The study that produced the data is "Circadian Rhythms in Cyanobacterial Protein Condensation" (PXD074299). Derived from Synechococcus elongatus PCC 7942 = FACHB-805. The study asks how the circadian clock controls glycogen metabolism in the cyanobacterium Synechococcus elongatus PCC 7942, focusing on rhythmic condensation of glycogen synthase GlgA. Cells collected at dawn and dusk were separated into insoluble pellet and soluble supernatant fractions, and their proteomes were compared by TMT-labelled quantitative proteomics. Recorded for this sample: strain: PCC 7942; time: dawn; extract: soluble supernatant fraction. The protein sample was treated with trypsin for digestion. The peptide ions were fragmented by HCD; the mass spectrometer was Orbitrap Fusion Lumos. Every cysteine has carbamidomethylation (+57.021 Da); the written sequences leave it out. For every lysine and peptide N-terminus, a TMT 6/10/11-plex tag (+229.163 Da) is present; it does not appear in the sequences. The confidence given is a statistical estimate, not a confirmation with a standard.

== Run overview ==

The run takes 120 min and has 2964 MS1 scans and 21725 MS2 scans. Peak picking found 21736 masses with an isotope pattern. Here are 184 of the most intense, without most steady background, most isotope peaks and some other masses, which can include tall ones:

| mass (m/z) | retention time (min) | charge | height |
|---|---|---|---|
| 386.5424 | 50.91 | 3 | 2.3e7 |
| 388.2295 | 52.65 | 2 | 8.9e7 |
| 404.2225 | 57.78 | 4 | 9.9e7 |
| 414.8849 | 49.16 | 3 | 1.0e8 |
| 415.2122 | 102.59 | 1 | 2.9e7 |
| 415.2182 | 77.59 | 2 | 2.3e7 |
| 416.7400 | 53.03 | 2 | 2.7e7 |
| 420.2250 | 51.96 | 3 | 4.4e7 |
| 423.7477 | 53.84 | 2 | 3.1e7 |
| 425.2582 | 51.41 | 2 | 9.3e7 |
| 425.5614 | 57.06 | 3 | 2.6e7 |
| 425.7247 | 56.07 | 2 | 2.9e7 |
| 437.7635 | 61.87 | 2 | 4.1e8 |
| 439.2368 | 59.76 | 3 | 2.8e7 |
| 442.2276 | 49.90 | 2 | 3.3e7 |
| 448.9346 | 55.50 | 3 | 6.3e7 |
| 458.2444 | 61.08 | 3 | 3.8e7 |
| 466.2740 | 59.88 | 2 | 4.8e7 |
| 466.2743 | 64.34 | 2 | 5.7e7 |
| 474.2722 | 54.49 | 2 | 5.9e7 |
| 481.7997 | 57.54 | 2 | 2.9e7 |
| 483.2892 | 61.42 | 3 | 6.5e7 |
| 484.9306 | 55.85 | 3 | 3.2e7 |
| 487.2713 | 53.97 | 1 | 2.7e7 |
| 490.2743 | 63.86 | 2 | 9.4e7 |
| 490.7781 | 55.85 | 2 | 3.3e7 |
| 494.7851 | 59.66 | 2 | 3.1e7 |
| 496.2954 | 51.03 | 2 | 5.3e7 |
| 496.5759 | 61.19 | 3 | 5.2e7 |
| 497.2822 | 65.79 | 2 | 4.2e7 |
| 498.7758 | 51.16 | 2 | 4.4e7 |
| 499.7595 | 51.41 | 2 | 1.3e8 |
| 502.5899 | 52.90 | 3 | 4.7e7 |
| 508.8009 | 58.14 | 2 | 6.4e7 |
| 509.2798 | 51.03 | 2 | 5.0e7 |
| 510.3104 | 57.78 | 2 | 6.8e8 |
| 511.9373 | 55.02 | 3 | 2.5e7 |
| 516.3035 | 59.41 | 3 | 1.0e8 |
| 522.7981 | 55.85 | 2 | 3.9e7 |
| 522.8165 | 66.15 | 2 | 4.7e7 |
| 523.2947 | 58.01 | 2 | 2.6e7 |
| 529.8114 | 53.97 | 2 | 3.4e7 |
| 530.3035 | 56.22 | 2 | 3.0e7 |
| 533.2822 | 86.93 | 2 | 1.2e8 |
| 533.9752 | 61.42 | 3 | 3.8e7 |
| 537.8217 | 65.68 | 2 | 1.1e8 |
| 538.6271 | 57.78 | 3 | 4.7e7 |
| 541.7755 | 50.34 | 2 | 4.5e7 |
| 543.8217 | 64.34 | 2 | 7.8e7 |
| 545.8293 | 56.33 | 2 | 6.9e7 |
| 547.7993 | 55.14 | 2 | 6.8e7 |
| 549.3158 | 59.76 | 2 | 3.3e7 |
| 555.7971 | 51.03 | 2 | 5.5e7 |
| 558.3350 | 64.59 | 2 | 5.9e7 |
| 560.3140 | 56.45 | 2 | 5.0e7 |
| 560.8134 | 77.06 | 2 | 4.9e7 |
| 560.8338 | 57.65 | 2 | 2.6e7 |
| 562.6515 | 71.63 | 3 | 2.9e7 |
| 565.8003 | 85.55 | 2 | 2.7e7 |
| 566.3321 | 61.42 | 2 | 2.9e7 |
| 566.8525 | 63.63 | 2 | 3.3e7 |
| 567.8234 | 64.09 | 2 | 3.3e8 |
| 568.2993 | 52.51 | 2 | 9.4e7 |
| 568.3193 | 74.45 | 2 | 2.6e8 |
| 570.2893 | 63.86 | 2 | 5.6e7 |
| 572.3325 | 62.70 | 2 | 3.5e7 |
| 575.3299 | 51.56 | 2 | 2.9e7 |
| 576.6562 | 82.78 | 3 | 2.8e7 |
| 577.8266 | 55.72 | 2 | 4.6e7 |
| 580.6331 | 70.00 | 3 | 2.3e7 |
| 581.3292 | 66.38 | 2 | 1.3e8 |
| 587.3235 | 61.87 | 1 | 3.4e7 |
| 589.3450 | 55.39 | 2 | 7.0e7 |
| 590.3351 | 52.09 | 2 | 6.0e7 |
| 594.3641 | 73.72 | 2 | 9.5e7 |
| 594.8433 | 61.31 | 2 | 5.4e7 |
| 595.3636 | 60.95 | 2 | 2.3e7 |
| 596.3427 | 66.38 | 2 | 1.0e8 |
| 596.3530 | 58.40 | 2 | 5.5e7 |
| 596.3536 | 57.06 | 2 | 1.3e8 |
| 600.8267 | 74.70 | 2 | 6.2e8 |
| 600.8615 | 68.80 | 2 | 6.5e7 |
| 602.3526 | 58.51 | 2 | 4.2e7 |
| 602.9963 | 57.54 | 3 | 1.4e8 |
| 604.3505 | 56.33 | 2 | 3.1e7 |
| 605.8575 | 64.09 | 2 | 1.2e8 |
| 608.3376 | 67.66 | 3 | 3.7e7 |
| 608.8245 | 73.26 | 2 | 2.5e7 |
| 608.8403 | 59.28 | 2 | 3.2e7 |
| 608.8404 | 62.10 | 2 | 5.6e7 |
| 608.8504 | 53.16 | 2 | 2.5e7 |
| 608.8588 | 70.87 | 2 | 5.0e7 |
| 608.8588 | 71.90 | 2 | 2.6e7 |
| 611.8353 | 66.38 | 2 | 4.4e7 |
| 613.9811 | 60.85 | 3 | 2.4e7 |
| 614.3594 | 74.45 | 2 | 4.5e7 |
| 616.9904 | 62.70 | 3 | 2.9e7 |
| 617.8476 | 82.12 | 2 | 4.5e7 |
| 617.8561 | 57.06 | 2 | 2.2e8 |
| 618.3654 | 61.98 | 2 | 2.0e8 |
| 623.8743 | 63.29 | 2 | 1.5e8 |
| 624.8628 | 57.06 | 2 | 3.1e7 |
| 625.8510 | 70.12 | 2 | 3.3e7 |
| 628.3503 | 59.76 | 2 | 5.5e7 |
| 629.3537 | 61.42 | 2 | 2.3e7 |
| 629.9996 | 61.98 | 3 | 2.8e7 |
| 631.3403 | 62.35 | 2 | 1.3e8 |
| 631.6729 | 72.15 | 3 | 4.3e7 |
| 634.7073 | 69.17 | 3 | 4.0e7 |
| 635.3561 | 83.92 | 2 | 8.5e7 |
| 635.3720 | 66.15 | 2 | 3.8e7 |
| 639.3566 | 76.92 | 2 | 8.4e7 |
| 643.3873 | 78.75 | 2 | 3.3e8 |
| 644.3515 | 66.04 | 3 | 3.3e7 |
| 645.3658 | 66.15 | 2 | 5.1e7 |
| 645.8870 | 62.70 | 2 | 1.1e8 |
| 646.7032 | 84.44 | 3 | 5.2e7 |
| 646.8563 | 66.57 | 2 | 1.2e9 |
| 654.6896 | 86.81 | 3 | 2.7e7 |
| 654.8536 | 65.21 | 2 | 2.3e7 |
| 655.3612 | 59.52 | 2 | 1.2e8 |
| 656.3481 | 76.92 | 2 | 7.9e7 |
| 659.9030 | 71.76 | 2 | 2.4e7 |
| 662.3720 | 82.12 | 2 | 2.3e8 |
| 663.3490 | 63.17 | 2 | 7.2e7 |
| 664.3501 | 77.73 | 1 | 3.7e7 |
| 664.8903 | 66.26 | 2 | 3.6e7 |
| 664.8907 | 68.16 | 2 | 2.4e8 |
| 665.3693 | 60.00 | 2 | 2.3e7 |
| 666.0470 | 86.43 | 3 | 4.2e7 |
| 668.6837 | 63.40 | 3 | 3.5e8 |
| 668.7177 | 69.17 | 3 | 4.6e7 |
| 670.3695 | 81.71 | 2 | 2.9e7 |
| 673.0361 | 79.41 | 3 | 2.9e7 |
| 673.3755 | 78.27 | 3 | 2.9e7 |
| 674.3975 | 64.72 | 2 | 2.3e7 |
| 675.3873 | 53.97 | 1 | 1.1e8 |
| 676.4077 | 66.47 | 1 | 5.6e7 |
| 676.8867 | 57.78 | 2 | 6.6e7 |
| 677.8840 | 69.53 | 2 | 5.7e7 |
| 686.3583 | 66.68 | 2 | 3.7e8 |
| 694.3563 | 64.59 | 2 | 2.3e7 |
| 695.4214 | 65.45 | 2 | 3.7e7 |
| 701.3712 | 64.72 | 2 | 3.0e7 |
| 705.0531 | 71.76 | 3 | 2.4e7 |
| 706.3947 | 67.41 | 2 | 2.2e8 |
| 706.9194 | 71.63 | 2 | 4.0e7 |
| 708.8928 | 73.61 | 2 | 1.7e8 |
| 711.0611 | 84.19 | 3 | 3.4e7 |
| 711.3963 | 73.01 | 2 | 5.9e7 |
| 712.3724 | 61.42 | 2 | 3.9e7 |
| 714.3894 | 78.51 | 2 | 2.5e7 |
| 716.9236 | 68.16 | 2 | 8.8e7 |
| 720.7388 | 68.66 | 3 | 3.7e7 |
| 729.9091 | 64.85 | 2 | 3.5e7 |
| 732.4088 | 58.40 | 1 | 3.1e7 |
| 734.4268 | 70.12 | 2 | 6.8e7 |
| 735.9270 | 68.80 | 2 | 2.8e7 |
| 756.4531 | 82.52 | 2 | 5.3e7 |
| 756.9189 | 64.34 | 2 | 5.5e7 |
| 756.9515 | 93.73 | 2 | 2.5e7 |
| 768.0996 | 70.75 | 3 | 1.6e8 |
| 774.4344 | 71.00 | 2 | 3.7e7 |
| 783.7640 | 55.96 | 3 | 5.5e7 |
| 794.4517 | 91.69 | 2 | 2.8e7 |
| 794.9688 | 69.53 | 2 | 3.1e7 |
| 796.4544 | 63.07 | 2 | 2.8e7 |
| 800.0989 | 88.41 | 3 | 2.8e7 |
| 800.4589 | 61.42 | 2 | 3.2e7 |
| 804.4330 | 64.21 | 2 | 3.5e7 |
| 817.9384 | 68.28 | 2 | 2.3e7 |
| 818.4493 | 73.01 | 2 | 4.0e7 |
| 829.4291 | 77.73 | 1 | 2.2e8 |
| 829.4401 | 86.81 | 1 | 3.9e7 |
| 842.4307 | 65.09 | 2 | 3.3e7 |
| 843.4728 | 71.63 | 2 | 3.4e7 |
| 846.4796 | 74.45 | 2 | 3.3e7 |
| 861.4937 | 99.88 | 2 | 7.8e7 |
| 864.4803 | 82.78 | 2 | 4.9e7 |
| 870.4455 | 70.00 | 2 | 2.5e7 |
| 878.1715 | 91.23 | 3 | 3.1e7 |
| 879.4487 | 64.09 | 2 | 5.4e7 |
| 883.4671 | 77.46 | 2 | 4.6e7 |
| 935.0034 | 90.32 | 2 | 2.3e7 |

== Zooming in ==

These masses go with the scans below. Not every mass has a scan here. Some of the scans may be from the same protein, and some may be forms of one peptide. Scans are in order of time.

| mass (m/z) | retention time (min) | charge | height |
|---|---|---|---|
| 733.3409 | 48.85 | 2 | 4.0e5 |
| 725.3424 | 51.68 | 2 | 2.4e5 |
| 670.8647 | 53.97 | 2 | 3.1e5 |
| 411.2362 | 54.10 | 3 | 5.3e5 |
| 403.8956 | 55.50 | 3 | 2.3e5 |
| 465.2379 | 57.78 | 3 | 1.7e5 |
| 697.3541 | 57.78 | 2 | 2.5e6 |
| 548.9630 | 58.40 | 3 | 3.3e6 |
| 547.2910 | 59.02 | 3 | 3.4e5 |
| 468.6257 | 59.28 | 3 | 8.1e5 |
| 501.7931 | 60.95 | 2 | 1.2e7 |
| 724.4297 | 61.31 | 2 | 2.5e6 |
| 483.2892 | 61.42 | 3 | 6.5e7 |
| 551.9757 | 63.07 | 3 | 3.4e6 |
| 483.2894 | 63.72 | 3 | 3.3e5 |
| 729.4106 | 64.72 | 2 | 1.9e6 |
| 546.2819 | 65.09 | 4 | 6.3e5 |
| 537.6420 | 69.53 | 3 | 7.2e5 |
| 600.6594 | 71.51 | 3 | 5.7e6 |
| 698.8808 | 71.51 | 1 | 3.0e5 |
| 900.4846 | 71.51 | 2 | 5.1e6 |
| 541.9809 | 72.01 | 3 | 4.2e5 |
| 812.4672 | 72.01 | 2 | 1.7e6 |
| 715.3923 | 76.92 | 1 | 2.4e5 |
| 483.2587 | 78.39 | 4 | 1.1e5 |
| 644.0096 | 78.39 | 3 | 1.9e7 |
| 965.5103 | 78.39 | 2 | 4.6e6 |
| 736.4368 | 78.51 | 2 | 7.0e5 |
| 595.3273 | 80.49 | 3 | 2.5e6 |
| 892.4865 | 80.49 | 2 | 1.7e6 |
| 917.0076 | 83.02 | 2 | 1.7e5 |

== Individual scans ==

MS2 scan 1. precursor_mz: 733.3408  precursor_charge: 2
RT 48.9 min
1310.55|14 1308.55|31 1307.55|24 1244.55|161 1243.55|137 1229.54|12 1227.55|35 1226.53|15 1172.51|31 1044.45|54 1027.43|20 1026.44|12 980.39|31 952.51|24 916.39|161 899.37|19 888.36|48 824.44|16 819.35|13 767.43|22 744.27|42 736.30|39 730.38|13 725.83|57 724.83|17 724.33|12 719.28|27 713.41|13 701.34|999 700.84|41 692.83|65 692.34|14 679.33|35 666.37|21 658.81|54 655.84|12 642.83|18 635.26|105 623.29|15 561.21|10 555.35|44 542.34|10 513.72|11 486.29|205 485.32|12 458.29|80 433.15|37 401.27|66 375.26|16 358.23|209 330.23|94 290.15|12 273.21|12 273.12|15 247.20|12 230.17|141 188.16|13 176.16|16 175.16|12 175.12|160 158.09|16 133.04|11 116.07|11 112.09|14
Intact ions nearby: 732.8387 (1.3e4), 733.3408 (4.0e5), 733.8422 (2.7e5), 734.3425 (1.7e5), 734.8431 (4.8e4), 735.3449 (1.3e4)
Peptide call: QQPM(ox)TGQCDR
Reliability: 0.99
Explained peaks:
175.12: y1 +R
290.15: y2 +D
635.26: y5 +GQC
736.30: y6 +T
980.39: y8 +PM(ox)
358.23: b1 +Q
486.29: b2 +Q
730.38: b4 +PM(ox)
158.09: y1-NH3
273.12: y2-NH3
433.15: y3-NH3
561.21: y4-NH3
719.28: y6-NH3
819.35: y7-CH4SO
916.39: y8-CH4SO
1044.45: y9-CH4SO
666.37: b4-CH4SO
767.43: b5-CH4SO
824.44: b6-CH4SO
952.51: b7-CH4SO
1227.55: b9-CH4SO
330.23: a1
458.29: a2
555.35: a3
701.34: prec-CH4SO(2+)
724.33: prec-H2O(2+)
724.83: prec-NH3(2+)
112.09: immonium R-NH3
133.04: immonium C(cam)
230.17: intact tag

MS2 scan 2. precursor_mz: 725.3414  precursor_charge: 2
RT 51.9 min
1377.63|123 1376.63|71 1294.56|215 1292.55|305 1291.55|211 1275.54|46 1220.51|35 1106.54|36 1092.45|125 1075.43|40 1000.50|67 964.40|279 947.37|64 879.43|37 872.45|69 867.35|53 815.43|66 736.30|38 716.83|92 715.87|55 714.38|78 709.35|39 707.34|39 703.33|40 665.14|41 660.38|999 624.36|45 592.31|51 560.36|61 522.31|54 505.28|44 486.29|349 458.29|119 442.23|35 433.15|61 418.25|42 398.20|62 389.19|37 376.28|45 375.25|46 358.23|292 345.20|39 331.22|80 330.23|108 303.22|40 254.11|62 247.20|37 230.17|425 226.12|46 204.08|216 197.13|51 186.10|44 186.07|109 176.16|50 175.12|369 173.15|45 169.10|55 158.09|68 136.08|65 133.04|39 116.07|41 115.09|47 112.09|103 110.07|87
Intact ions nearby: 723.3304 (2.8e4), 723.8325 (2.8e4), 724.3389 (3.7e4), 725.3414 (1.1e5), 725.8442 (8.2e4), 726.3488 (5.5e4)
Compared with scan 1, this peptide measures about 16.00 Da lighter. The peaks in common include that scan's b1, b2, y1 and y6. Moved by the same mass: that scan's b4 to 714.38, y8 to 964.40.
Peptide call: QQPMTGQCDR
Reliability: 0.99
Explained peaks:
175.12: y1 +R
736.30: y6
867.35: y7 +M
964.40: y8 +P
1092.45: y9 +Q
358.23: b1 +Q
486.29: b2 +Q
714.38: b4 +PM
815.43: b5 +T
872.45: b6 +G
1000.50: b7 +Q
158.09: y1-NH3
433.15: y3-NH3
947.37: y8-NH3
1075.43: y9-NH3
330.23: a1
458.29: a2
716.83: prec-NH3(2+)
112.09: immonium R-NH3
133.04: immonium C(cam)
230.17: intact tag

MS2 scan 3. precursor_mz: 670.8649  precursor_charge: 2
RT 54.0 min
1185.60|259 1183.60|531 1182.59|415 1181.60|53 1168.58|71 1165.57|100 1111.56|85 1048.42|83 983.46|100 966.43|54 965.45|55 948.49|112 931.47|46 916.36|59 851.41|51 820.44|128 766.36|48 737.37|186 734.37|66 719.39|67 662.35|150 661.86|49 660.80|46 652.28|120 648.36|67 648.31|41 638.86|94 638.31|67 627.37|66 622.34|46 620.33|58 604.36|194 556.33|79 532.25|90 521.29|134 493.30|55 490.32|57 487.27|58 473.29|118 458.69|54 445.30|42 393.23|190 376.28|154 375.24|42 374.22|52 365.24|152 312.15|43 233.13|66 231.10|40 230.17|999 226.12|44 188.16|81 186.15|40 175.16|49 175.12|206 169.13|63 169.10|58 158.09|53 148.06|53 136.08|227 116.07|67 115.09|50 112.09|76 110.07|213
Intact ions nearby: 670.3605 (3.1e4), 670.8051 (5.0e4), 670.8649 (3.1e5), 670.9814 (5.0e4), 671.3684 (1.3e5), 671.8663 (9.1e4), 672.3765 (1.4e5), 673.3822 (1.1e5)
Peptide call: YQTDNNK
Reliability: 0.99
Explained peaks:
376.28: y1 +K
490.32: y2 +N
604.36: y3 +N
719.39: y4 +D
820.44: y5 +T
948.49: y6 +Q
393.23: b1 +Y
521.29: b2 +Q
622.34: b3 +T
737.37: b4 +D
851.41: b5 +N
965.45: b6 +N
473.29: y2-NH3
931.47: y6-NH3
365.24: a1
493.30: a2
661.86: prec-H2O(2+)
662.35: prec-NH3(2+)
136.08: immonium Y
230.17: intact tag

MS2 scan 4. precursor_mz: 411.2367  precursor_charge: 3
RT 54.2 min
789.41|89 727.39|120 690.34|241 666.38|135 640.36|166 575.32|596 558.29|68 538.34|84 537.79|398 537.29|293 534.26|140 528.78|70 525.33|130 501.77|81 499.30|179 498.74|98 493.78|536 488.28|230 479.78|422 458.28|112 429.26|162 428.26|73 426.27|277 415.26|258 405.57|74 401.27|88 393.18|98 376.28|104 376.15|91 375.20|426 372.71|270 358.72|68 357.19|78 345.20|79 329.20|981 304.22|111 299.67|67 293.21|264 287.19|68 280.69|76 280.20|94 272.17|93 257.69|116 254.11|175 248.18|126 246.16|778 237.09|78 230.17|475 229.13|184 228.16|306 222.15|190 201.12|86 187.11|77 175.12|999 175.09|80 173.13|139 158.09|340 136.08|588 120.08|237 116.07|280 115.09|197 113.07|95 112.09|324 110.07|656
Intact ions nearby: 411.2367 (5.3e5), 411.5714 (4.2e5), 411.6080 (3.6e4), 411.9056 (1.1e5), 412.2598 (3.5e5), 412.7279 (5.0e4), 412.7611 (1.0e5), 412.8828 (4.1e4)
Peptide call: GRVDSLEAR
Reliability: 0.99
Explained peaks:
175.12: y1 +R
246.16: y2 +A
375.20: y3 +E
488.28: y4 +L
575.32: y5 +S
690.34: y6 +D
789.41: y7 +V
287.19: b1 +G
222.15: b2(2+) +R
329.20: b4(2+) +VD
372.71: b5(2+) +S
429.26: b6(2+) +L
493.78: b7(2+) +E
158.09: y1-NH3
229.13: y2-NH3
357.19: y3-H2O
558.29: y5-NH3
426.27: b2-NH3
525.33: b3-NH3
640.36: b4-NH3
727.39: b5-NH3
173.13: internal SL-CO
201.12: internal SL
112.09: immonium R-NH3
230.17: intact tag

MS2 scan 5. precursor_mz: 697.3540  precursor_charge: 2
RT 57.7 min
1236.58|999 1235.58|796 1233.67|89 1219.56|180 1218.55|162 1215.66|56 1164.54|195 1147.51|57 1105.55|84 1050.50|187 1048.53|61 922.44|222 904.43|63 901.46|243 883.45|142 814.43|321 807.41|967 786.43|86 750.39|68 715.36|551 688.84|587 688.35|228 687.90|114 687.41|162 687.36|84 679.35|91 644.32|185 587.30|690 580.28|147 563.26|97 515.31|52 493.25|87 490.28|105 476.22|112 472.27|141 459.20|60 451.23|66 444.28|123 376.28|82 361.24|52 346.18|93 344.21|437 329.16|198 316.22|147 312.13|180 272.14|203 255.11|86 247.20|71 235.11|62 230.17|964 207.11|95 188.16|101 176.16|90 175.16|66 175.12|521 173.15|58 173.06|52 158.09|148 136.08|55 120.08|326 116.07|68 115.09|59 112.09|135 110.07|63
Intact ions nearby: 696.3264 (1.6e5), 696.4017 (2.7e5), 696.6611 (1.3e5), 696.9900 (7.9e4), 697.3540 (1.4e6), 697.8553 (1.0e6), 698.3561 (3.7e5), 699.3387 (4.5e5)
Peptide call: NQDGAVSFGNR
Reliability: 0.99
Explained peaks:
175.12: y1 +R
346.18: y3 +GN
493.25: y4 +F
580.28: y5 +S
679.35: y6 +V
750.39: y7 +A
807.41: y8 +G
922.44: y9 +D
1050.50: y10 +Q
344.21: b1 +N
472.27: b2 +Q
587.30: b3 +D
644.32: b4 +G
715.36: b5 +A
814.43: b6 +V
901.46: b7 +S
1048.53: b8 +F
1105.55: b9 +G
158.09: y1-NH3
272.14: y2-NH3
329.16: y3-NH3
476.22: y4-NH3
563.26: y5-NH3
904.43: y9-H2O
883.45: b7-H2O
316.22: a1
444.28: a2
687.36: a5
786.43: a6
688.35: prec-H2O(2+)
688.84: prec-NH3(2+)
173.06: internal DG
207.11: internal SF-CO
235.11: internal SF
112.09: immonium R-NH3
120.08: immonium F
230.17: intact tag

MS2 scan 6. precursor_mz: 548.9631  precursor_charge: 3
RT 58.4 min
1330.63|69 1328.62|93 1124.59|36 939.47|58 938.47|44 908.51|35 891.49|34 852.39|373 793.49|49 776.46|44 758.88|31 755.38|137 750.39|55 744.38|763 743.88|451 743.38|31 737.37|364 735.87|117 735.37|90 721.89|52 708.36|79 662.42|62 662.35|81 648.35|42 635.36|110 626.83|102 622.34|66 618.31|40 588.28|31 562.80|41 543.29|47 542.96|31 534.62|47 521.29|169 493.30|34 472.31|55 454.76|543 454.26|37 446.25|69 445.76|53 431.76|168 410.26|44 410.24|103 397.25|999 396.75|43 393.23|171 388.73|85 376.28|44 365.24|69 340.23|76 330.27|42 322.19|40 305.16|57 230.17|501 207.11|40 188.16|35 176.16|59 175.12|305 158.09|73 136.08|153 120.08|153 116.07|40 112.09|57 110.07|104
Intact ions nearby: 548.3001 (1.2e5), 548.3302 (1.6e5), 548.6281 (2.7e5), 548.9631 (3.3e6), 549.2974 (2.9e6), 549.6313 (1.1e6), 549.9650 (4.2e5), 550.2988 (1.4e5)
Relative to scan 3, this peptide measures about 304.15 Da heavier. The peaks in common include that scan's b1, b2, b3 and b4. Shifted by that mass: scan 3's y3 to 908.51 (y5 here), y5 to 1124.59 (y7 here).
Peptide call: YQTDN(deam)NKFR
Reliability: 0.99
Explained peaks:
175.12: y1 +R
322.19: y2 +F
340.23: y3(2+) +K
793.49: y4 +N
397.25: y4(2+)
908.51: y5 +N(deam)
454.76: y5(2+)
1124.59: y7 +TD
562.80: y7(2+)
626.83: y8(2+) +Q
393.23: b1 +Y
521.29: b2 +Q
622.34: b3 +T
737.37: b4 +D
852.39: b5 +N(deam)
662.35: b7(2+) +NK
158.09: y1-NH3
305.16: y2-NH3
662.42: y3-NH3
776.46: y4-NH3
388.73: y4-NH3(2+)
891.49: y5-NH3
446.25: y5-NH3(2+)
618.31: y8-NH3(2+)
365.24: a1
493.30: a2
542.96: prec-H2O(3+)
543.29: prec-NH3(3+)
472.31: internal NK
112.09: immonium R-NH3
120.08: immonium F
136.08: immonium Y
230.17: intact tag

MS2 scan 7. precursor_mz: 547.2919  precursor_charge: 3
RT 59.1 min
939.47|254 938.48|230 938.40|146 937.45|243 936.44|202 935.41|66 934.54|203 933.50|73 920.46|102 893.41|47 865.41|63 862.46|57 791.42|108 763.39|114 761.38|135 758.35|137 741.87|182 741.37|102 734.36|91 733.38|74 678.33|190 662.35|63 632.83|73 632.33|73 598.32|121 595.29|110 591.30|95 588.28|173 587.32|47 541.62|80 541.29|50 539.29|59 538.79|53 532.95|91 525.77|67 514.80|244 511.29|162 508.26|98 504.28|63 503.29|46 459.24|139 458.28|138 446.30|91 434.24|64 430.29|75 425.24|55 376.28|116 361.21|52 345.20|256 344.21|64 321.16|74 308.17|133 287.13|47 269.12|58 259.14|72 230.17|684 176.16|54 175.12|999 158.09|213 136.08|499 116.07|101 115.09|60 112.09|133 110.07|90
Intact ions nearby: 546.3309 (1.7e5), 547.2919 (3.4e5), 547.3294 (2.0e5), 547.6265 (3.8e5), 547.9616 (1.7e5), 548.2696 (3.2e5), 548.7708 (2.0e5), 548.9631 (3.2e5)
Peptide call: NDRYVTDLGTTR
Reliability: 0.99
Explained peaks:
175.12: y1 +R
434.24: y4 +GTT
662.35: y6 +DL
763.39: y7 +T
862.46: y8 +V
344.21: b1 +N
459.24: b2 +D
308.17: b3(2+) +R
632.33: b9(2+)
733.38: b11(2+) +TT
158.09: y1-NH3
259.14: y2-NH3
598.32: b3-NH3
761.38: b4-NH3
541.29: prec-H2O(3+)
541.62: prec-NH3(3+)
112.09: immonium R-NH3
136.08: immonium Y
230.17: intact tag
632.83: b9(2+)+i
Likely co-fragmented peptide: MTESLER/2 at m/z 547.79, with y4 504.28, b3 591.30, b4 678.33, y6 734.36, b5 791.42, b6 920.46

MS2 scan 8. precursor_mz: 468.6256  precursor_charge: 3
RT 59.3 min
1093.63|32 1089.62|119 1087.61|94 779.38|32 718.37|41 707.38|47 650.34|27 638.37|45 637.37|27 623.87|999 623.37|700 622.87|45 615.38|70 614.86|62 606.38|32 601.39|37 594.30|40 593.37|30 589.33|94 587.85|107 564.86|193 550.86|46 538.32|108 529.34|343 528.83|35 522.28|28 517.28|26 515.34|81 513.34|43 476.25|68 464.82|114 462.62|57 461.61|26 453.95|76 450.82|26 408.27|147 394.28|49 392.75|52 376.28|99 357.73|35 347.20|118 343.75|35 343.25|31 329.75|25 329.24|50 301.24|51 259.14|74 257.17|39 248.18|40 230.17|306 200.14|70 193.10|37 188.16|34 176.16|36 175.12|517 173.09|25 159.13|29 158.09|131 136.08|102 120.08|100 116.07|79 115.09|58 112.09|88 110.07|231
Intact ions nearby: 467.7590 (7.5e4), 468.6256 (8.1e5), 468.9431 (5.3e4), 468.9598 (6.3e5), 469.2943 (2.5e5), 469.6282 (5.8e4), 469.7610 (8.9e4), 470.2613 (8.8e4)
Peptide call: VKELEATR
Reliability: 0.99
Explained peaks:
175.12: y1 +R
347.20: y3 +AT
476.25: y4 +E
589.33: y5 +L
718.37: y6 +E
538.32: y7(2+) +K
329.24: b1 +V
343.75: b2(2+) +K
408.27: b3(2+) +E
464.82: b4(2+) +L
529.34: b5(2+) +E
564.86: b6(2+) +A
615.38: b7(2+) +T
158.09: y1-NH3
259.14: y2-NH3
606.38: b7-H2O(2+)
301.24: a1
462.62: prec-H2O(3+)
112.09: immonium R-NH3
230.17: intact tag

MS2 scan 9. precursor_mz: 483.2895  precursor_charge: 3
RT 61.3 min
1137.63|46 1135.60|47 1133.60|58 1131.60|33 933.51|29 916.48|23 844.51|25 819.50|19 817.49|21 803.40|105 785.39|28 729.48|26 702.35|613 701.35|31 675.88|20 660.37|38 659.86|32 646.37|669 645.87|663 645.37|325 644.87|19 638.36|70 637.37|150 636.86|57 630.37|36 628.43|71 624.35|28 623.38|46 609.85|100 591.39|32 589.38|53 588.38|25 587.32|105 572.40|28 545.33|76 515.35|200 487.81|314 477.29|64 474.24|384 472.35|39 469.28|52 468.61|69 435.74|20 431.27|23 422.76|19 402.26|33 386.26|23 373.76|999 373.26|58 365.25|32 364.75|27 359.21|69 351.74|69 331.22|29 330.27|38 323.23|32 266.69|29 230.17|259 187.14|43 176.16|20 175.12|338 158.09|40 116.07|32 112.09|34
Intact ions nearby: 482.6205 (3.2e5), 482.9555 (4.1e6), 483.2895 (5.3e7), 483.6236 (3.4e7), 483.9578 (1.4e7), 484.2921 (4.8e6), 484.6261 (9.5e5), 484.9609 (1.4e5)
Peptide call: EDLDTLKR
Reliability: 0.99
Explained peaks:
175.12: y1 +R
266.69: y2(2+) +K
323.23: y3(2+) +L
373.76: y4(2+) +T
431.27: y5(2+) +D
487.81: y6(2+) +L
545.33: y7(2+) +D
359.21: b1 +E
474.24: b2 +D
587.32: b3 +L
702.35: b4 +D
803.40: b5 +T
916.48: b6 +L
637.37: b7(2+) +K
158.09: y1-NH3
515.35: y2-NH3
628.43: y3-NH3
729.48: y4-NH3
364.75: y4-H2O(2+)
365.25: y4-NH3(2+)
844.51: y5-NH3
422.76: y5-NH3(2+)
785.39: b5-H2O
331.22: a1
477.29: prec-H2O(3+)
572.40: internal TLK
112.09: immonium R-NH3
230.17: intact tag

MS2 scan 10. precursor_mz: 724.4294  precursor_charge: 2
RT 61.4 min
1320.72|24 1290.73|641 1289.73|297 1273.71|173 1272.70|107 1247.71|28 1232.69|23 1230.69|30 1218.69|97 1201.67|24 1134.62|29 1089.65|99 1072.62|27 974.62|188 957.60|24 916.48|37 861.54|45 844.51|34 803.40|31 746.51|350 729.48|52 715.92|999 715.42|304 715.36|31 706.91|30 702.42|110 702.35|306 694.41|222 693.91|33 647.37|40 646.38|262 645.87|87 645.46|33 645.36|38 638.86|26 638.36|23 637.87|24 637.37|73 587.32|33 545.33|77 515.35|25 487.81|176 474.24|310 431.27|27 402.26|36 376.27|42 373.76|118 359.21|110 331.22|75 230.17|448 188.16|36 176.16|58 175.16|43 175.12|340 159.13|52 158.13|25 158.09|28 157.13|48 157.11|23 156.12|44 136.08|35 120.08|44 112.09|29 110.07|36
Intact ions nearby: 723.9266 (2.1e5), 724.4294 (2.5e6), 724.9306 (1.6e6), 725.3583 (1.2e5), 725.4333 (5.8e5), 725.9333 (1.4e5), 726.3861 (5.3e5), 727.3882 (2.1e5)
Same neutral mass as scan 9, in a different charge state and at about the same time. The peaks in common include that scan's b5, b6, b7(2+), y1, y4(2+), y5(2+), y6(2+) and y7(2+).
Peptide call: EDLDTLKR
Reliability: 0.99
Explained peaks:
175.12: y1 +R
645.46: y3 +LK
746.51: y4 +T
373.76: y4(2+)
861.54: y5 +D
431.27: y5(2+)
974.62: y6 +L
487.81: y6(2+)
1089.65: y7 +D
545.33: y7(2+)
359.21: b1 +E
474.24: b2 +D
587.32: b3 +L
702.35: b4 +D
803.40: b5 +T
916.48: b6 +L
637.37: b7(2+) +K
157.11: y1-H2O
158.09: y1-NH3
515.35: y2-NH3
729.48: y4-NH3
844.51: y5-NH3
957.60: y6-NH3
1072.62: y7-NH3
331.22: a1
715.42: prec-H2O(2+)
715.92: prec-NH3(2+)
112.09: immonium R-NH3
230.17: intact tag

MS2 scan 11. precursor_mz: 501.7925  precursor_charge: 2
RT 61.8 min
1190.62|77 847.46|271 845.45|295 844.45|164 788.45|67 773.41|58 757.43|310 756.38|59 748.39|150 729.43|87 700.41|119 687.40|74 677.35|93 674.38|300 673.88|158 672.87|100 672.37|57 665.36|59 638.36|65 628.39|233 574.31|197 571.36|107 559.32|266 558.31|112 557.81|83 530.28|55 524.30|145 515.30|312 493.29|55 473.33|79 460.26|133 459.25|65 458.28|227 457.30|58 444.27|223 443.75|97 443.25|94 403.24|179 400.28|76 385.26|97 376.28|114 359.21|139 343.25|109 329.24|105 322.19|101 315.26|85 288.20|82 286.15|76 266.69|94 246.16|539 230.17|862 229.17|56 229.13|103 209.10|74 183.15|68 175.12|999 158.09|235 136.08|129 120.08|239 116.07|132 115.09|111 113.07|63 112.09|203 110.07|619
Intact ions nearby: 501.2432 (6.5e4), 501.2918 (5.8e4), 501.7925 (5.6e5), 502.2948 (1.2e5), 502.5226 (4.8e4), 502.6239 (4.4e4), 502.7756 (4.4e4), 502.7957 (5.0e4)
Peptide call: VDALEAR
Reliability: 0.99
Explained peaks:
175.12: y1 +R
246.16: y2 +A
559.32: y5 +ALE
329.24: b1 +V
444.27: b2 +D
515.30: b3 +A
628.39: b4 +L
757.43: b5 +E
158.09: y1-NH3
229.13: y2-NH3
729.43: a5
112.09: immonium R-NH3
230.17: intact tag

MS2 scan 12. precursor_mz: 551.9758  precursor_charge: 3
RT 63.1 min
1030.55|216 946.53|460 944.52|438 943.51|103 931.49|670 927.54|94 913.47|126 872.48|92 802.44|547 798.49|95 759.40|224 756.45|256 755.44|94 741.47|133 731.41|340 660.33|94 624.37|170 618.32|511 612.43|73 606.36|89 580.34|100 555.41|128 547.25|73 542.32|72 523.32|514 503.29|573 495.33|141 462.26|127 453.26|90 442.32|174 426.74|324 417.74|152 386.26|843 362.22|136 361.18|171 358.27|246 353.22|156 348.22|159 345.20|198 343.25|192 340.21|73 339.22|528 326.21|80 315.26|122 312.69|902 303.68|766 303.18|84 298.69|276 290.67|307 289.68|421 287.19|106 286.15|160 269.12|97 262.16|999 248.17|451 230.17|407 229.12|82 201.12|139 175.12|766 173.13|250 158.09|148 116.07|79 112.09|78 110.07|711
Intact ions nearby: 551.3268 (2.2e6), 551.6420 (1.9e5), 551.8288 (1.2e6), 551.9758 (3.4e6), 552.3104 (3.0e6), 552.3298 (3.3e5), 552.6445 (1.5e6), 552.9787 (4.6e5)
Peptide call: GVHTVEAIDSLQR
Reliability: 0.99
Explained peaks:
175.12: y1 +R
303.18: y2 +Q
503.29: y4 +SL
618.32: y5 +D
731.41: y6 +I
802.44: y7 +A
931.49: y8 +E
1030.55: y9 +V
287.19: b1 +G
386.26: b2 +V
523.32: b3 +H
262.16: b3(2+)
624.37: b4 +T
312.69: b4(2+)
362.22: b5(2+) +V
426.74: b6(2+) +E
462.26: b7(2+) +A
158.09: y1-NH3
286.15: y2-NH3
913.47: y8-H2O
606.36: b4-H2O
303.68: b4-H2O(2+)
353.22: b5-H2O(2+)
417.74: b6-H2O(2+)
453.26: b7-H2O(2+)
358.27: a2
495.33: a3
173.13: internal TV-CO
201.12: internal TV
229.12: internal VE
110.07: immonium H
112.09: immonium R-NH3
230.17: intact tag
Likely co-fragmented peptide: IVIGEGER/2 at m/z 551.33, with y3 361.18, b2 442.32, y5 547.25, b3 555.41, b4 612.43, y6 660.33, b5 741.47, y7 759.40, b6 798.49, b7 927.54

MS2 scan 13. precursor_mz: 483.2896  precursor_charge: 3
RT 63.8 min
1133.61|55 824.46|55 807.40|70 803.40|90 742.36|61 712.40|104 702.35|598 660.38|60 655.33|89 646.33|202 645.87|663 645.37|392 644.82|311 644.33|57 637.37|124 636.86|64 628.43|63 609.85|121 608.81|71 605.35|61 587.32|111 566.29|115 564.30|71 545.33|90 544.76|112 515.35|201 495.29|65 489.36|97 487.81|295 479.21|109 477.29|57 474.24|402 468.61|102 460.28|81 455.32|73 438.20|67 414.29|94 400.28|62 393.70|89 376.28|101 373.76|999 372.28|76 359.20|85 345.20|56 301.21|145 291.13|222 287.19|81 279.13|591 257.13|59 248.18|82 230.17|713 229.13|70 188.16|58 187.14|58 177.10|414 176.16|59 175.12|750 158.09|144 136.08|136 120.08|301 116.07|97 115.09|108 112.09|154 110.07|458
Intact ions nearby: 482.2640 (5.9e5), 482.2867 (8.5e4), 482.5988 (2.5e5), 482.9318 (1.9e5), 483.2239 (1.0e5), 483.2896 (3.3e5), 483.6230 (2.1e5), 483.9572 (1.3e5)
Same precursor as scan 9, but 2 min later. The peaks in common include scan 9's b3, b4, b5, b7(2+), y1, y4(2+), y6(2+) and y7(2+).
Peptide call: EDLDTLKR
Reliability: 0.99
Explained peaks:
175.12: y1 +R
373.76: y4(2+) +TLK
487.81: y6(2+) +LD
545.33: y7(2+) +D
474.24: b2 +ED
587.32: b3 +L
702.35: b4 +D
803.40: b5 +T
637.37: b7(2+) +LK
158.09: y1-NH3
515.35: y2-NH3
628.43: y3-NH3
477.29: prec-H2O(3+)
112.09: immonium R-NH3
230.17: intact tag

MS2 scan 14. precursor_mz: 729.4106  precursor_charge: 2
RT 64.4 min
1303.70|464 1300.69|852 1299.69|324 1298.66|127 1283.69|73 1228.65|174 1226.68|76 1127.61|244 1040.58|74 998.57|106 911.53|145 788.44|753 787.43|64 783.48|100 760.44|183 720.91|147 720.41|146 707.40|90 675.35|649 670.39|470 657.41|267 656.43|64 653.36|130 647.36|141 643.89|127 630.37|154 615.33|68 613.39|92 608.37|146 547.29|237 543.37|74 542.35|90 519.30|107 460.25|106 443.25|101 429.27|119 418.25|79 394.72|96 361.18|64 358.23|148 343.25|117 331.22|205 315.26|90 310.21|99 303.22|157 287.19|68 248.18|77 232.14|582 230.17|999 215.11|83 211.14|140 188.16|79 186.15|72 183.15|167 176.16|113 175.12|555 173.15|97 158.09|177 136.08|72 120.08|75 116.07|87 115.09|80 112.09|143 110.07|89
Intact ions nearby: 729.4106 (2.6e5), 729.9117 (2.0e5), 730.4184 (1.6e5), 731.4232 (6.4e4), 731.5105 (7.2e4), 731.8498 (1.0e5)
Peptide call: TSEQIPIVEGR
Reliability: 0.99
Explained peaks:
175.12: y1 +R
232.14: y2 +G
361.18: y3 +E
460.25: y4 +V
670.39: y6 +PI
783.48: y7 +I
911.53: y8 +Q
1040.58: y9 +E
1127.61: y10 +S
331.22: b1 +T
418.25: b2 +S
547.29: b3 +E
675.35: b4 +Q
788.44: b5 +I
998.57: b7 +PI
1226.68: b9 +VE
158.09: y1-NH3
215.11: y2-NH3
653.36: y6-NH3
303.22: a1
519.30: a3
647.36: a4
760.44: a5
720.41: prec-H2O(2+)
183.15: internal IP-CO
211.14: internal IP
310.21: internal PIV
112.09: immonium R-NH3
230.17: intact tag
720.91: prec-H2O(2+)+i

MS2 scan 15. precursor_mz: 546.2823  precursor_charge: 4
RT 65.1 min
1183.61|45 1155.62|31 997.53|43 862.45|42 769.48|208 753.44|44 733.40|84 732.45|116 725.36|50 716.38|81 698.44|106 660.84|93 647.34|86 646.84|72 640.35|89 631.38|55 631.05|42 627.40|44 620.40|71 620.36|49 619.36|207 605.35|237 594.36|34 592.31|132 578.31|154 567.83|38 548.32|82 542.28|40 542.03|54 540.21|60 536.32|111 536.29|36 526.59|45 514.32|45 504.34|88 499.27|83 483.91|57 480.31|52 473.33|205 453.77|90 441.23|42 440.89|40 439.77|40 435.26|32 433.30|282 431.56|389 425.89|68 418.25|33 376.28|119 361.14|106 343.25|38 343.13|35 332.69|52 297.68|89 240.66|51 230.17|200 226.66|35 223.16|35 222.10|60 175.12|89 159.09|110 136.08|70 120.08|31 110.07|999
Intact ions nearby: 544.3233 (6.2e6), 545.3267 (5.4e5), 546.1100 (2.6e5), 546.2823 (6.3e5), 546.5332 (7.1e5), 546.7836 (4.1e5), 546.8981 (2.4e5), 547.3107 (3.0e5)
Peptide call: YRDYLGWHEQGDGK
Reliability: 0.99
Explained peaks:
376.28: y1 +K
433.30: y2 +G
548.32: y3 +D
605.35: y4 +G
733.40: y5 +Q
862.45: y6 +E
332.69: b3(2+) +YRD
997.53: b6 +YLG
499.27: b6(2+)
1183.61: b7 +W
592.31: b7(2+)
660.84: b8(2+) +H
440.89: b8(3+)
725.36: b9(2+) +E
483.91: b9(3+)
526.59: b10(3+) +Q
716.38: y5-NH3
647.34: b3-NH3
1155.62: a7
542.03: prec-NH3(4+)
110.07: immonium H
136.08: immonium Y
159.09: immonium W
230.17: intact tag
441.23: b8(3+)+i
542.28: prec-NH3(4+)+i
Likely co-fragmented peptide: NIGIAAHIDAGK/3 at m/z 546.66, with y3 504.34, b3 514.32, y4 619.36, b4 627.40, b5 698.44, y5 732.45, b6 769.48

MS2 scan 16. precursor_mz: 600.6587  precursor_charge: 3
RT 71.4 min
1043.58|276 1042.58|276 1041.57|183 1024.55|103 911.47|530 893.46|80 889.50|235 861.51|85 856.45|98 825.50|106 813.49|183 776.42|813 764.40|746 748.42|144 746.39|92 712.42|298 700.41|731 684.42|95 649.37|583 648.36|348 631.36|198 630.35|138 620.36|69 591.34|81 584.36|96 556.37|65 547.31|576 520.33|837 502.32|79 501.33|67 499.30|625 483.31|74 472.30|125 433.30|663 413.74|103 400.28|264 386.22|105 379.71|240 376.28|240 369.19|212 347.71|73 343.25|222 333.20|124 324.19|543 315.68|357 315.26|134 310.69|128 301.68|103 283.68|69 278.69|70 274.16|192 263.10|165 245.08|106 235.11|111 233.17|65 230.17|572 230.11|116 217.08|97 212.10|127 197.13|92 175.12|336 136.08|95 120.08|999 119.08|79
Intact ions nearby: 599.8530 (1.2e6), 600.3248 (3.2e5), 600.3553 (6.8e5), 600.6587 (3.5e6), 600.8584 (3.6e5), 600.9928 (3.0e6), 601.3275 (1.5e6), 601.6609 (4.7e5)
Peptide call: LGM(ox)TQIFDESGK
Reliability: 0.99
Explained peaks:
376.28: y1 +K
433.30: y2 +G
520.33: y3 +S
649.37: y4 +E
764.40: y5 +D
911.47: y6 +F
1024.55: y7 +I
343.25: b1 +L
400.28: b2 +G
547.31: b3 +M(ox)
648.36: b4 +T
776.42: b5 +Q
889.50: b6 +I
502.32: y3-H2O
631.36: y4-H2O
746.39: y5-H2O
893.46: y6-H2O
483.31: b3-CH4SO
584.36: b4-CH4SO
630.35: b4-H2O
712.42: b5-CH4SO
825.50: b6-CH4SO
315.26: a1
620.36: a4
748.42: a5
861.51: a6
212.10: internal TQ-H2O
217.08: internal ES
230.11: internal TQ
235.11: internal FD-CO
245.08: internal DE
263.10: internal FD
120.08: immonium F
230.17: intact tag
Likely co-fragmented peptide: IEIDIPNR/2 at m/z 599.85, with y1 175.12, y3 386.22, b2 472.30, y4 499.30, b4 700.41, b5 813.49, y7 856.45

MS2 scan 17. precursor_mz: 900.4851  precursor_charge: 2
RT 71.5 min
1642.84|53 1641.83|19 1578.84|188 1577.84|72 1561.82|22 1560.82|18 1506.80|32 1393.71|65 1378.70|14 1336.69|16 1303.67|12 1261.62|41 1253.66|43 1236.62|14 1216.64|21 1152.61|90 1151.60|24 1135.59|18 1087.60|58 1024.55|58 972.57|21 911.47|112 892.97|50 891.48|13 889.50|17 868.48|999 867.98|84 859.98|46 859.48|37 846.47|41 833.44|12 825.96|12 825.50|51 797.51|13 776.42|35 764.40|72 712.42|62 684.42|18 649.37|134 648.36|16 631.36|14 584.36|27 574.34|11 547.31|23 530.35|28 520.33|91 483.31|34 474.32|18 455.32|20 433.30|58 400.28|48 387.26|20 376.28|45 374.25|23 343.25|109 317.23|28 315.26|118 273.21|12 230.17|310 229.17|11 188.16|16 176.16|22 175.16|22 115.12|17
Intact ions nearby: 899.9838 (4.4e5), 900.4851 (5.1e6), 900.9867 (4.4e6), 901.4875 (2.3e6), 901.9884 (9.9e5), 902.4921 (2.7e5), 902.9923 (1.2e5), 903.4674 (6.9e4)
Same neutral mass as scan 16, at another charge and at about the same time. Shared peaks include that scan's b6, y1, y2, y3, y4, y5, y6 and y7.
Peptide call: LGM(ox)TQIFDESGK
Reliability: 0.99
Explained peaks:
376.28: y1 +K
433.30: y2 +G
520.33: y3 +S
649.37: y4 +E
764.40: y5 +D
911.47: y6 +F
1024.55: y7 +I
1152.61: y8 +Q
1253.66: y9 +T
343.25: b1 +L
400.28: b2 +G
547.31: b3 +M(ox)
648.36: b4 +T
776.42: b5 +Q
889.50: b6 +I
1151.60: b8 +FD
631.36: y4-H2O
1135.59: y8-NH3
1236.62: y9-NH3
1336.69: y10-CH4SO
1393.71: y11-CH4SO
483.31: b3-CH4SO
584.36: b4-CH4SO
712.42: b5-CH4SO
825.50: b6-CH4SO
972.57: b7-CH4SO
1087.60: b8-CH4SO
1216.64: b9-CH4SO
1303.67: b10-CH4SO
315.26: a1
868.48: prec-CH4SO(2+)
891.48: prec-H2O(2+)
230.17: intact tag

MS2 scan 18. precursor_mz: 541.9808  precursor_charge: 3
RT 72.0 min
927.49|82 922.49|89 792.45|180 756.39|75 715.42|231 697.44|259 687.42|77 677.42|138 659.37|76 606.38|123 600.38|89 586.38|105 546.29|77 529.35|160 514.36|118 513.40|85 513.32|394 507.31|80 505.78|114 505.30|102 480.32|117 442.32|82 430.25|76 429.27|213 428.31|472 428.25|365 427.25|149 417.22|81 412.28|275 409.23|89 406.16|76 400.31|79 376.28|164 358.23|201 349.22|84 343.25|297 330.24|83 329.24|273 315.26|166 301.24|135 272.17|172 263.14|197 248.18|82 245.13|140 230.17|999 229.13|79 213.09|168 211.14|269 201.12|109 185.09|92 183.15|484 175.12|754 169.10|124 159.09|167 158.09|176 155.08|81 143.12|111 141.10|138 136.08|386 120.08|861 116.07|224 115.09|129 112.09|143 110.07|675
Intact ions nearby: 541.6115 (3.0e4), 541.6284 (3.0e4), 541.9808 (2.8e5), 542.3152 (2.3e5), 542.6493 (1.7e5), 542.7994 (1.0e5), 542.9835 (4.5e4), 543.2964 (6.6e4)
Peptide call: VLSGEPDPAVLAAR
Reliability: 0.99
Explained peaks:
175.12: y1 +R
600.38: y6
697.44: y7 +P
349.22: y7(2+)
329.24: b1 +V
442.32: b2 +L
586.38: b4 +SG
715.42: b5 +E
158.09: y1-NH3
229.13: y2-NH3
301.24: a1
687.42: a5
112.09: immonium R-NH3
230.17: intact tag

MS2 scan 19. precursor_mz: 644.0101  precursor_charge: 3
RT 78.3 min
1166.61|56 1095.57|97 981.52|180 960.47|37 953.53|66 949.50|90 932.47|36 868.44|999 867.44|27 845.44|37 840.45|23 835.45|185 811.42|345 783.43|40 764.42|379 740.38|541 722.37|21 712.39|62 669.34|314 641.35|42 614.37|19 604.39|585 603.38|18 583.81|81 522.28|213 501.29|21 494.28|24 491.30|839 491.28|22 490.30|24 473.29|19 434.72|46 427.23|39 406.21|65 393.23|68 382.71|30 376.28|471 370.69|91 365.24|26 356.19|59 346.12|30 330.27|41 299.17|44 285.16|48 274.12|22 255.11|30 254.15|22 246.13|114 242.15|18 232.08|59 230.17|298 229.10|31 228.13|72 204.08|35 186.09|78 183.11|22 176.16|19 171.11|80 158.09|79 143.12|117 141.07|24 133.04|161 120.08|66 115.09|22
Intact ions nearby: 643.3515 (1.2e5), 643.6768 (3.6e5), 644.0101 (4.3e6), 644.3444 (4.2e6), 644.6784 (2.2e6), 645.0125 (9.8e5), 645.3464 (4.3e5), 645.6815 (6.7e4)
Peptide call: YEFAAGLNACLDK
Reliability: 0.99
Explained peaks:
376.28: y1 +K
491.30: y2 +D
604.39: y3 +L
764.42: y4 +C
382.71: y4(2+)
835.45: y5 +A
949.50: y6 +N
393.23: b1 +Y
522.28: b2 +E
669.34: b3 +F
740.38: b4 +A
811.42: b5 +A
868.44: b6 +G
981.52: b7 +L
1095.57: b8 +N
1166.61: b9 +A
473.29: y2-H2O
932.47: y6-NH3
722.37: b4-H2O
365.24: a1
494.28: a2
641.35: a3
712.39: a4
783.43: a5
840.45: a6
953.53: a7
143.12: internal GL-CO
158.09: internal NA-CO
171.11: internal GL
186.09: internal NA
204.08: internal AC-CO
228.13: internal LN
232.08: internal AC
242.15: internal AGL
246.13: internal CL-CO
274.12: internal CL
285.16: internal GLN
299.17: internal LNA
346.12: internal NAC
356.19: internal AGLN
120.08: immonium F
133.04: immonium C(cam)
230.17: intact tag

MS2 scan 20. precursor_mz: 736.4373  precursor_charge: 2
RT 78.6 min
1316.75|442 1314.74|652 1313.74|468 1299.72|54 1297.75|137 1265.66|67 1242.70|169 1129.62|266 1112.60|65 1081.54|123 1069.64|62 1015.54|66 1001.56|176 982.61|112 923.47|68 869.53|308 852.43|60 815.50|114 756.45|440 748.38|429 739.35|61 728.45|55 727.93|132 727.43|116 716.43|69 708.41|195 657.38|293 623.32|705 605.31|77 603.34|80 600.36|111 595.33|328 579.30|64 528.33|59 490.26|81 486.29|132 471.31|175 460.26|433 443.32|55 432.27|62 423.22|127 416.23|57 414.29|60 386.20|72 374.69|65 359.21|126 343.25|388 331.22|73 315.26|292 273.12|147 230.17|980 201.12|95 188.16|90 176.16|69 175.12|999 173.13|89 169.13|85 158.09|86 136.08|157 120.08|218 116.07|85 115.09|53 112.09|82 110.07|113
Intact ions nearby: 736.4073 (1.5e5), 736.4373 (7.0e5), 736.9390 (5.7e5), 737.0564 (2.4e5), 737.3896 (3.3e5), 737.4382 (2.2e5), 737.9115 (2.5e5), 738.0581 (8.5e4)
Peptide call: LQGEVILSLDR
Reliability: 0.99
Explained peaks:
175.12: y1 +R
490.26: y4 +SLD
603.34: y5 +L
716.43: y6 +I
815.50: y7 +V
1001.56: y9 +GE
1129.62: y10 +Q
343.25: b1 +L
471.31: b2 +Q
528.33: b3 +G
657.38: b4 +E
756.45: b5 +V
869.53: b6 +I
982.61: b7 +L
1069.64: b8 +S
1297.75: b10 +LD
158.09: y1-NH3
273.12: y2-NH3
386.20: y3-NH3
1112.60: y10-NH3
315.26: a1
443.32: a2
728.45: a5
727.43: prec-H2O(2+)
727.93: prec-NH3(2+)
112.09: immonium R-NH3
230.17: intact tag
Likely co-fragmented peptide: AGQFDPVALSAALDQSPHR/3 at m/z 737.06, with b3 486.29, y6 739.35, b5 748.38, y7 852.43, y8 923.47, b8 1015.54, y10 1081.54, y12 1265.66

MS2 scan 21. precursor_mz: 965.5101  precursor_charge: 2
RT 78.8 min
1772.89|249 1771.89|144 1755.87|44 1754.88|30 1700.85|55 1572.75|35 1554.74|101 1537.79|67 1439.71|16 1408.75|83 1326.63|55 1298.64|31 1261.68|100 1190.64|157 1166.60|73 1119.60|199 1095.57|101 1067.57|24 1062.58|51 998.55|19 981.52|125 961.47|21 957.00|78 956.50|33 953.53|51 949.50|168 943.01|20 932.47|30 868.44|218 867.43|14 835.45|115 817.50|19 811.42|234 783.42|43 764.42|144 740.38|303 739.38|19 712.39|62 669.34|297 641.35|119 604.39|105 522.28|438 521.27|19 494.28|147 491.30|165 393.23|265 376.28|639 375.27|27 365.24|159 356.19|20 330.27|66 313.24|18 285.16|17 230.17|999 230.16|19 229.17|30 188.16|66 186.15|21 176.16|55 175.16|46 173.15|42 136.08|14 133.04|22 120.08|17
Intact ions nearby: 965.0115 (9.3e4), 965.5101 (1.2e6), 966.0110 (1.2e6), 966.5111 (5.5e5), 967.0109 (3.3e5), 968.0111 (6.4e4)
Same neutral mass as scan 19, at another charge. The peaks in common include scan 19's b8, b9, y1, y2, y3, y4, y5 and y6.
Peptide call: YEFAAGLNACLDK
Reliability: 0.99
Explained peaks:
376.28: y1 +K
491.30: y2 +D
604.39: y3 +L
764.42: y4 +C
835.45: y5 +A
949.50: y6 +N
1062.58: y7 +L
1119.60: y8 +G
1190.64: y9 +A
1261.68: y10 +A
1408.75: y11 +F
1537.79: y12 +E
393.23: b1 +Y
522.28: b2 +E
669.34: b3 +F
740.38: b4 +A
811.42: b5 +A
868.44: b6 +G
981.52: b7 +L
1095.57: b8 +N
1166.60: b9 +A
1326.63: b10 +C
1439.71: b11 +L
1554.74: b12 +D
932.47: y6-NH3
365.24: a1
494.28: a2
641.35: a3
712.39: a4
783.42: a5
953.53: a7
1067.57: a8
1298.64: a10
956.50: prec-H2O(2+)
957.00: prec-NH3(2+)
285.16: internal GLN
356.19: internal AGLN
120.08: immonium F
133.04: immonium C(cam)
136.08: immonium Y
230.17: intact tag

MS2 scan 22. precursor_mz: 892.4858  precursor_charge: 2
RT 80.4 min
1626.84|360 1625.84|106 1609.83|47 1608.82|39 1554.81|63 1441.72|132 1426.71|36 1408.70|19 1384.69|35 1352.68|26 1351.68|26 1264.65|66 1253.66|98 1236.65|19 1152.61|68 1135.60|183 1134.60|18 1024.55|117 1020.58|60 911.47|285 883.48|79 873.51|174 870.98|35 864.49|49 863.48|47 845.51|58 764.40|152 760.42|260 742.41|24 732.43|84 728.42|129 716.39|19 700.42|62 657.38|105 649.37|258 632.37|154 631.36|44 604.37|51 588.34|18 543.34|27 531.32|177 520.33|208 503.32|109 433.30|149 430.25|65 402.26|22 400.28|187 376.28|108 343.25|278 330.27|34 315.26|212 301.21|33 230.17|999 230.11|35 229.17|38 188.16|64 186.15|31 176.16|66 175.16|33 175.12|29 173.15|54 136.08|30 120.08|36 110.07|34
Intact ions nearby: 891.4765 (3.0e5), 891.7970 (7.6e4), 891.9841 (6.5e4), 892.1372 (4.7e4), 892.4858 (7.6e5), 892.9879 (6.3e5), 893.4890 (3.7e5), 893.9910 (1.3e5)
Relative to scan 16, this peptide measures about 16.00 Da lighter. Recurring here: scan 16's b2, y1, y2, y3, y4, y5, y6 and y7. Shifted by that mass: that scan's b3 to 531.32, b4 to 632.37, b5 to 760.42, b6 to 873.51.
Peptide call: LGMTQIFDESGK
Reliability: 0.99
Explained peaks:
376.28: y1 +K
433.30: y2 +G
520.33: y3 +S
649.37: y4 +E
764.40: y5 +D
911.47: y6 +F
1024.55: y7 +I
1152.61: y8 +Q
1253.66: y9 +T
1384.69: y10 +M
1441.72: y11 +G
343.25: b1 +L
400.28: b2 +G
531.32: b3 +M
632.37: b4 +T
760.42: b5 +Q
873.51: b6 +I
1020.58: b7 +F
1135.60: b8 +D
1264.65: b9 +E
1351.68: b10 +S
1408.70: b11 +G
631.36: y4-H2O
1134.60: y8-H2O
742.41: b5-H2O
315.26: a1
503.32: a3
604.37: a4
732.43: a5
845.51: a6
1236.65: a9
883.48: prec-H2O(2+)
230.11: internal TQ
120.08: immonium F
230.17: intact tag
1352.68: b10+i

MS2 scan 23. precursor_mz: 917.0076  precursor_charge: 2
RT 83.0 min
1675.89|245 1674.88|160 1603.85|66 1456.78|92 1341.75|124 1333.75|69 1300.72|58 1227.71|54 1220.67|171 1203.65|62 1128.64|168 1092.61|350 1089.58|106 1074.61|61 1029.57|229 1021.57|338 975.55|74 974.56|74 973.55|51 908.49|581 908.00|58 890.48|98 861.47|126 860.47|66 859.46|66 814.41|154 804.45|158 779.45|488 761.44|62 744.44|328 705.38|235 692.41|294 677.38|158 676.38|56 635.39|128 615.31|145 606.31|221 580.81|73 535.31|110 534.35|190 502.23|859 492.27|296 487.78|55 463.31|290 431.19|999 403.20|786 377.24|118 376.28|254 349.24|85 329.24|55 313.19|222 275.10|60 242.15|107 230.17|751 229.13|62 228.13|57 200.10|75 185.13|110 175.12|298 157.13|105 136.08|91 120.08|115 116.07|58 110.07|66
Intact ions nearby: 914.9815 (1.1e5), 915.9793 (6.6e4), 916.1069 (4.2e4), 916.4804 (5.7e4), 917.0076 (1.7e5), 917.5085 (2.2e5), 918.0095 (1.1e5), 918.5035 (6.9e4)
Peptide call: FDNVVGLDAAATAIAR
Reliability: 0.99
Explained peaks:
175.12: y1 +R
744.44: y8
859.46: y9 +D
1029.57: y11 +GL
1128.64: y12 +V
1227.71: y13 +V
1341.75: y14 +N
1456.78: y15 +D
377.24: b1 +F
492.27: b2 +D
606.31: b3 +N
705.38: b4 +V
804.45: b5 +V
861.47: b6 +G
974.56: b7 +L
1089.58: b8 +D
229.13: y2-NH3
349.24: a1
677.38: a4
908.00: prec-H2O(2+)
908.49: prec-NH3(2+)
313.19: internal NVV
120.08: immonium F
230.17: intact tag
860.47: y9+i
975.55: b7+i

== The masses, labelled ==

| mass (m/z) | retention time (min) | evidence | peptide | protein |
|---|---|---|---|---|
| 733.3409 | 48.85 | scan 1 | QQPM(ox)TGQCDR | Nitrogen assimilation regulatory protein (Q31N12) |
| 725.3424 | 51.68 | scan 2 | QQPMTGQCDR | Nitrogen assimilation regulatory protein (Q31N12) |
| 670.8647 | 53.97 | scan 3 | YQTDNNK | Probable porin (Q31N75) |
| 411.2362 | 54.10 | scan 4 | GRVDSLEAR | Probable porin (Q31N75) |
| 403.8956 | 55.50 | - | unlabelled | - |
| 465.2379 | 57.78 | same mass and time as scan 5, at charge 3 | NQDGAVSFGNR | Probable porin (Q31N75) |
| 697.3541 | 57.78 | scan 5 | NQDGAVSFGNR | Probable porin (Q31N75) |
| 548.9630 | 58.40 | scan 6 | YQTDN(deam)NKFR | Probable porin (Q31N75) |
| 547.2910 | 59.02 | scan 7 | NDRYVTDLGTTR | a variant or close relative of Probable porin (Q31N75) |
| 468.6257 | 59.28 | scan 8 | VKELEATR | Probable porin (Q31N75) |
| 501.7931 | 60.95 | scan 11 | VDALEAR | a variant or close relative of Probable porin (Q31N75) |
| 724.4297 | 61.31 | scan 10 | EDLDTLKR | Probable porin (Q31N75) |
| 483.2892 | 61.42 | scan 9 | EDLDTLKR | Probable porin (Q31N75) |
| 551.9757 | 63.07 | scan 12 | GVHTVEAIDSLQR | sir |
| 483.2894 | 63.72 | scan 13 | EDLDTLKR | Probable porin (Q31N75) |
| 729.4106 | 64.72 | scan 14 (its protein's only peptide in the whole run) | TSEQIPIVEGR | YjbQ family protein (Q31S59) (rests on one peptide) |
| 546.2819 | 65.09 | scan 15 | YRDYLGWHEQGDGK | sir |
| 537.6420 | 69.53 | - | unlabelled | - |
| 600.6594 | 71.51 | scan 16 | LGM(ox)TQIFDESGK | rplC |
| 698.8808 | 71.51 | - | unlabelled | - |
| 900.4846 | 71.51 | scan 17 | LGM(ox)TQIFDESGK | rplC |
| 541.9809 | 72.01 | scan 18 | VLSGEPDPAVLAAR | sir |
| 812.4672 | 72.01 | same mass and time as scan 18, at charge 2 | VLSGEPDPAVLAAR | sir |
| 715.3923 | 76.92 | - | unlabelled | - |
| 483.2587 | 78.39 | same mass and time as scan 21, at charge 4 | YEFAAGLNACLDK | Probable porin (Q31N75) |
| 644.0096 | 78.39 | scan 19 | YEFAAGLNACLDK | Probable porin (Q31N75) |
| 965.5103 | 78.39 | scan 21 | YEFAAGLNACLDK | Probable porin (Q31N75) |
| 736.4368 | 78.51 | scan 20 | LQGEVILSLDR | a variant or close relative of Probable porin (Q31N75) |
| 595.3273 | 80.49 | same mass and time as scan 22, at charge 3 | LGMTQIFDESGK | rplC |
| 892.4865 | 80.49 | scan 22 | LGMTQIFDESGK | rplC |
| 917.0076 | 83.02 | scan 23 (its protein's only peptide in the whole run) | FDNVVGLDAAATAIAR | Methylase involved in ubiquinone/menaquinone biosynthesis-like (Q31S02) (rests on one peptide) |

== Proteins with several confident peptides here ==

- Scans 3, 4, 5, 6, 7, 8, 9, 10, 11, 13, 19, 20 and 21: 10 peptides of Probable porin (Synpcc7942_1464, Q31N75) or of its close relatives.
- Scans 12, 15 and 18: 3 peptides of Sulfite reductase [ferredoxin] (sir, P30008). These scans cover residues 188-201, 352-365 and 429-441 of its 624 residues.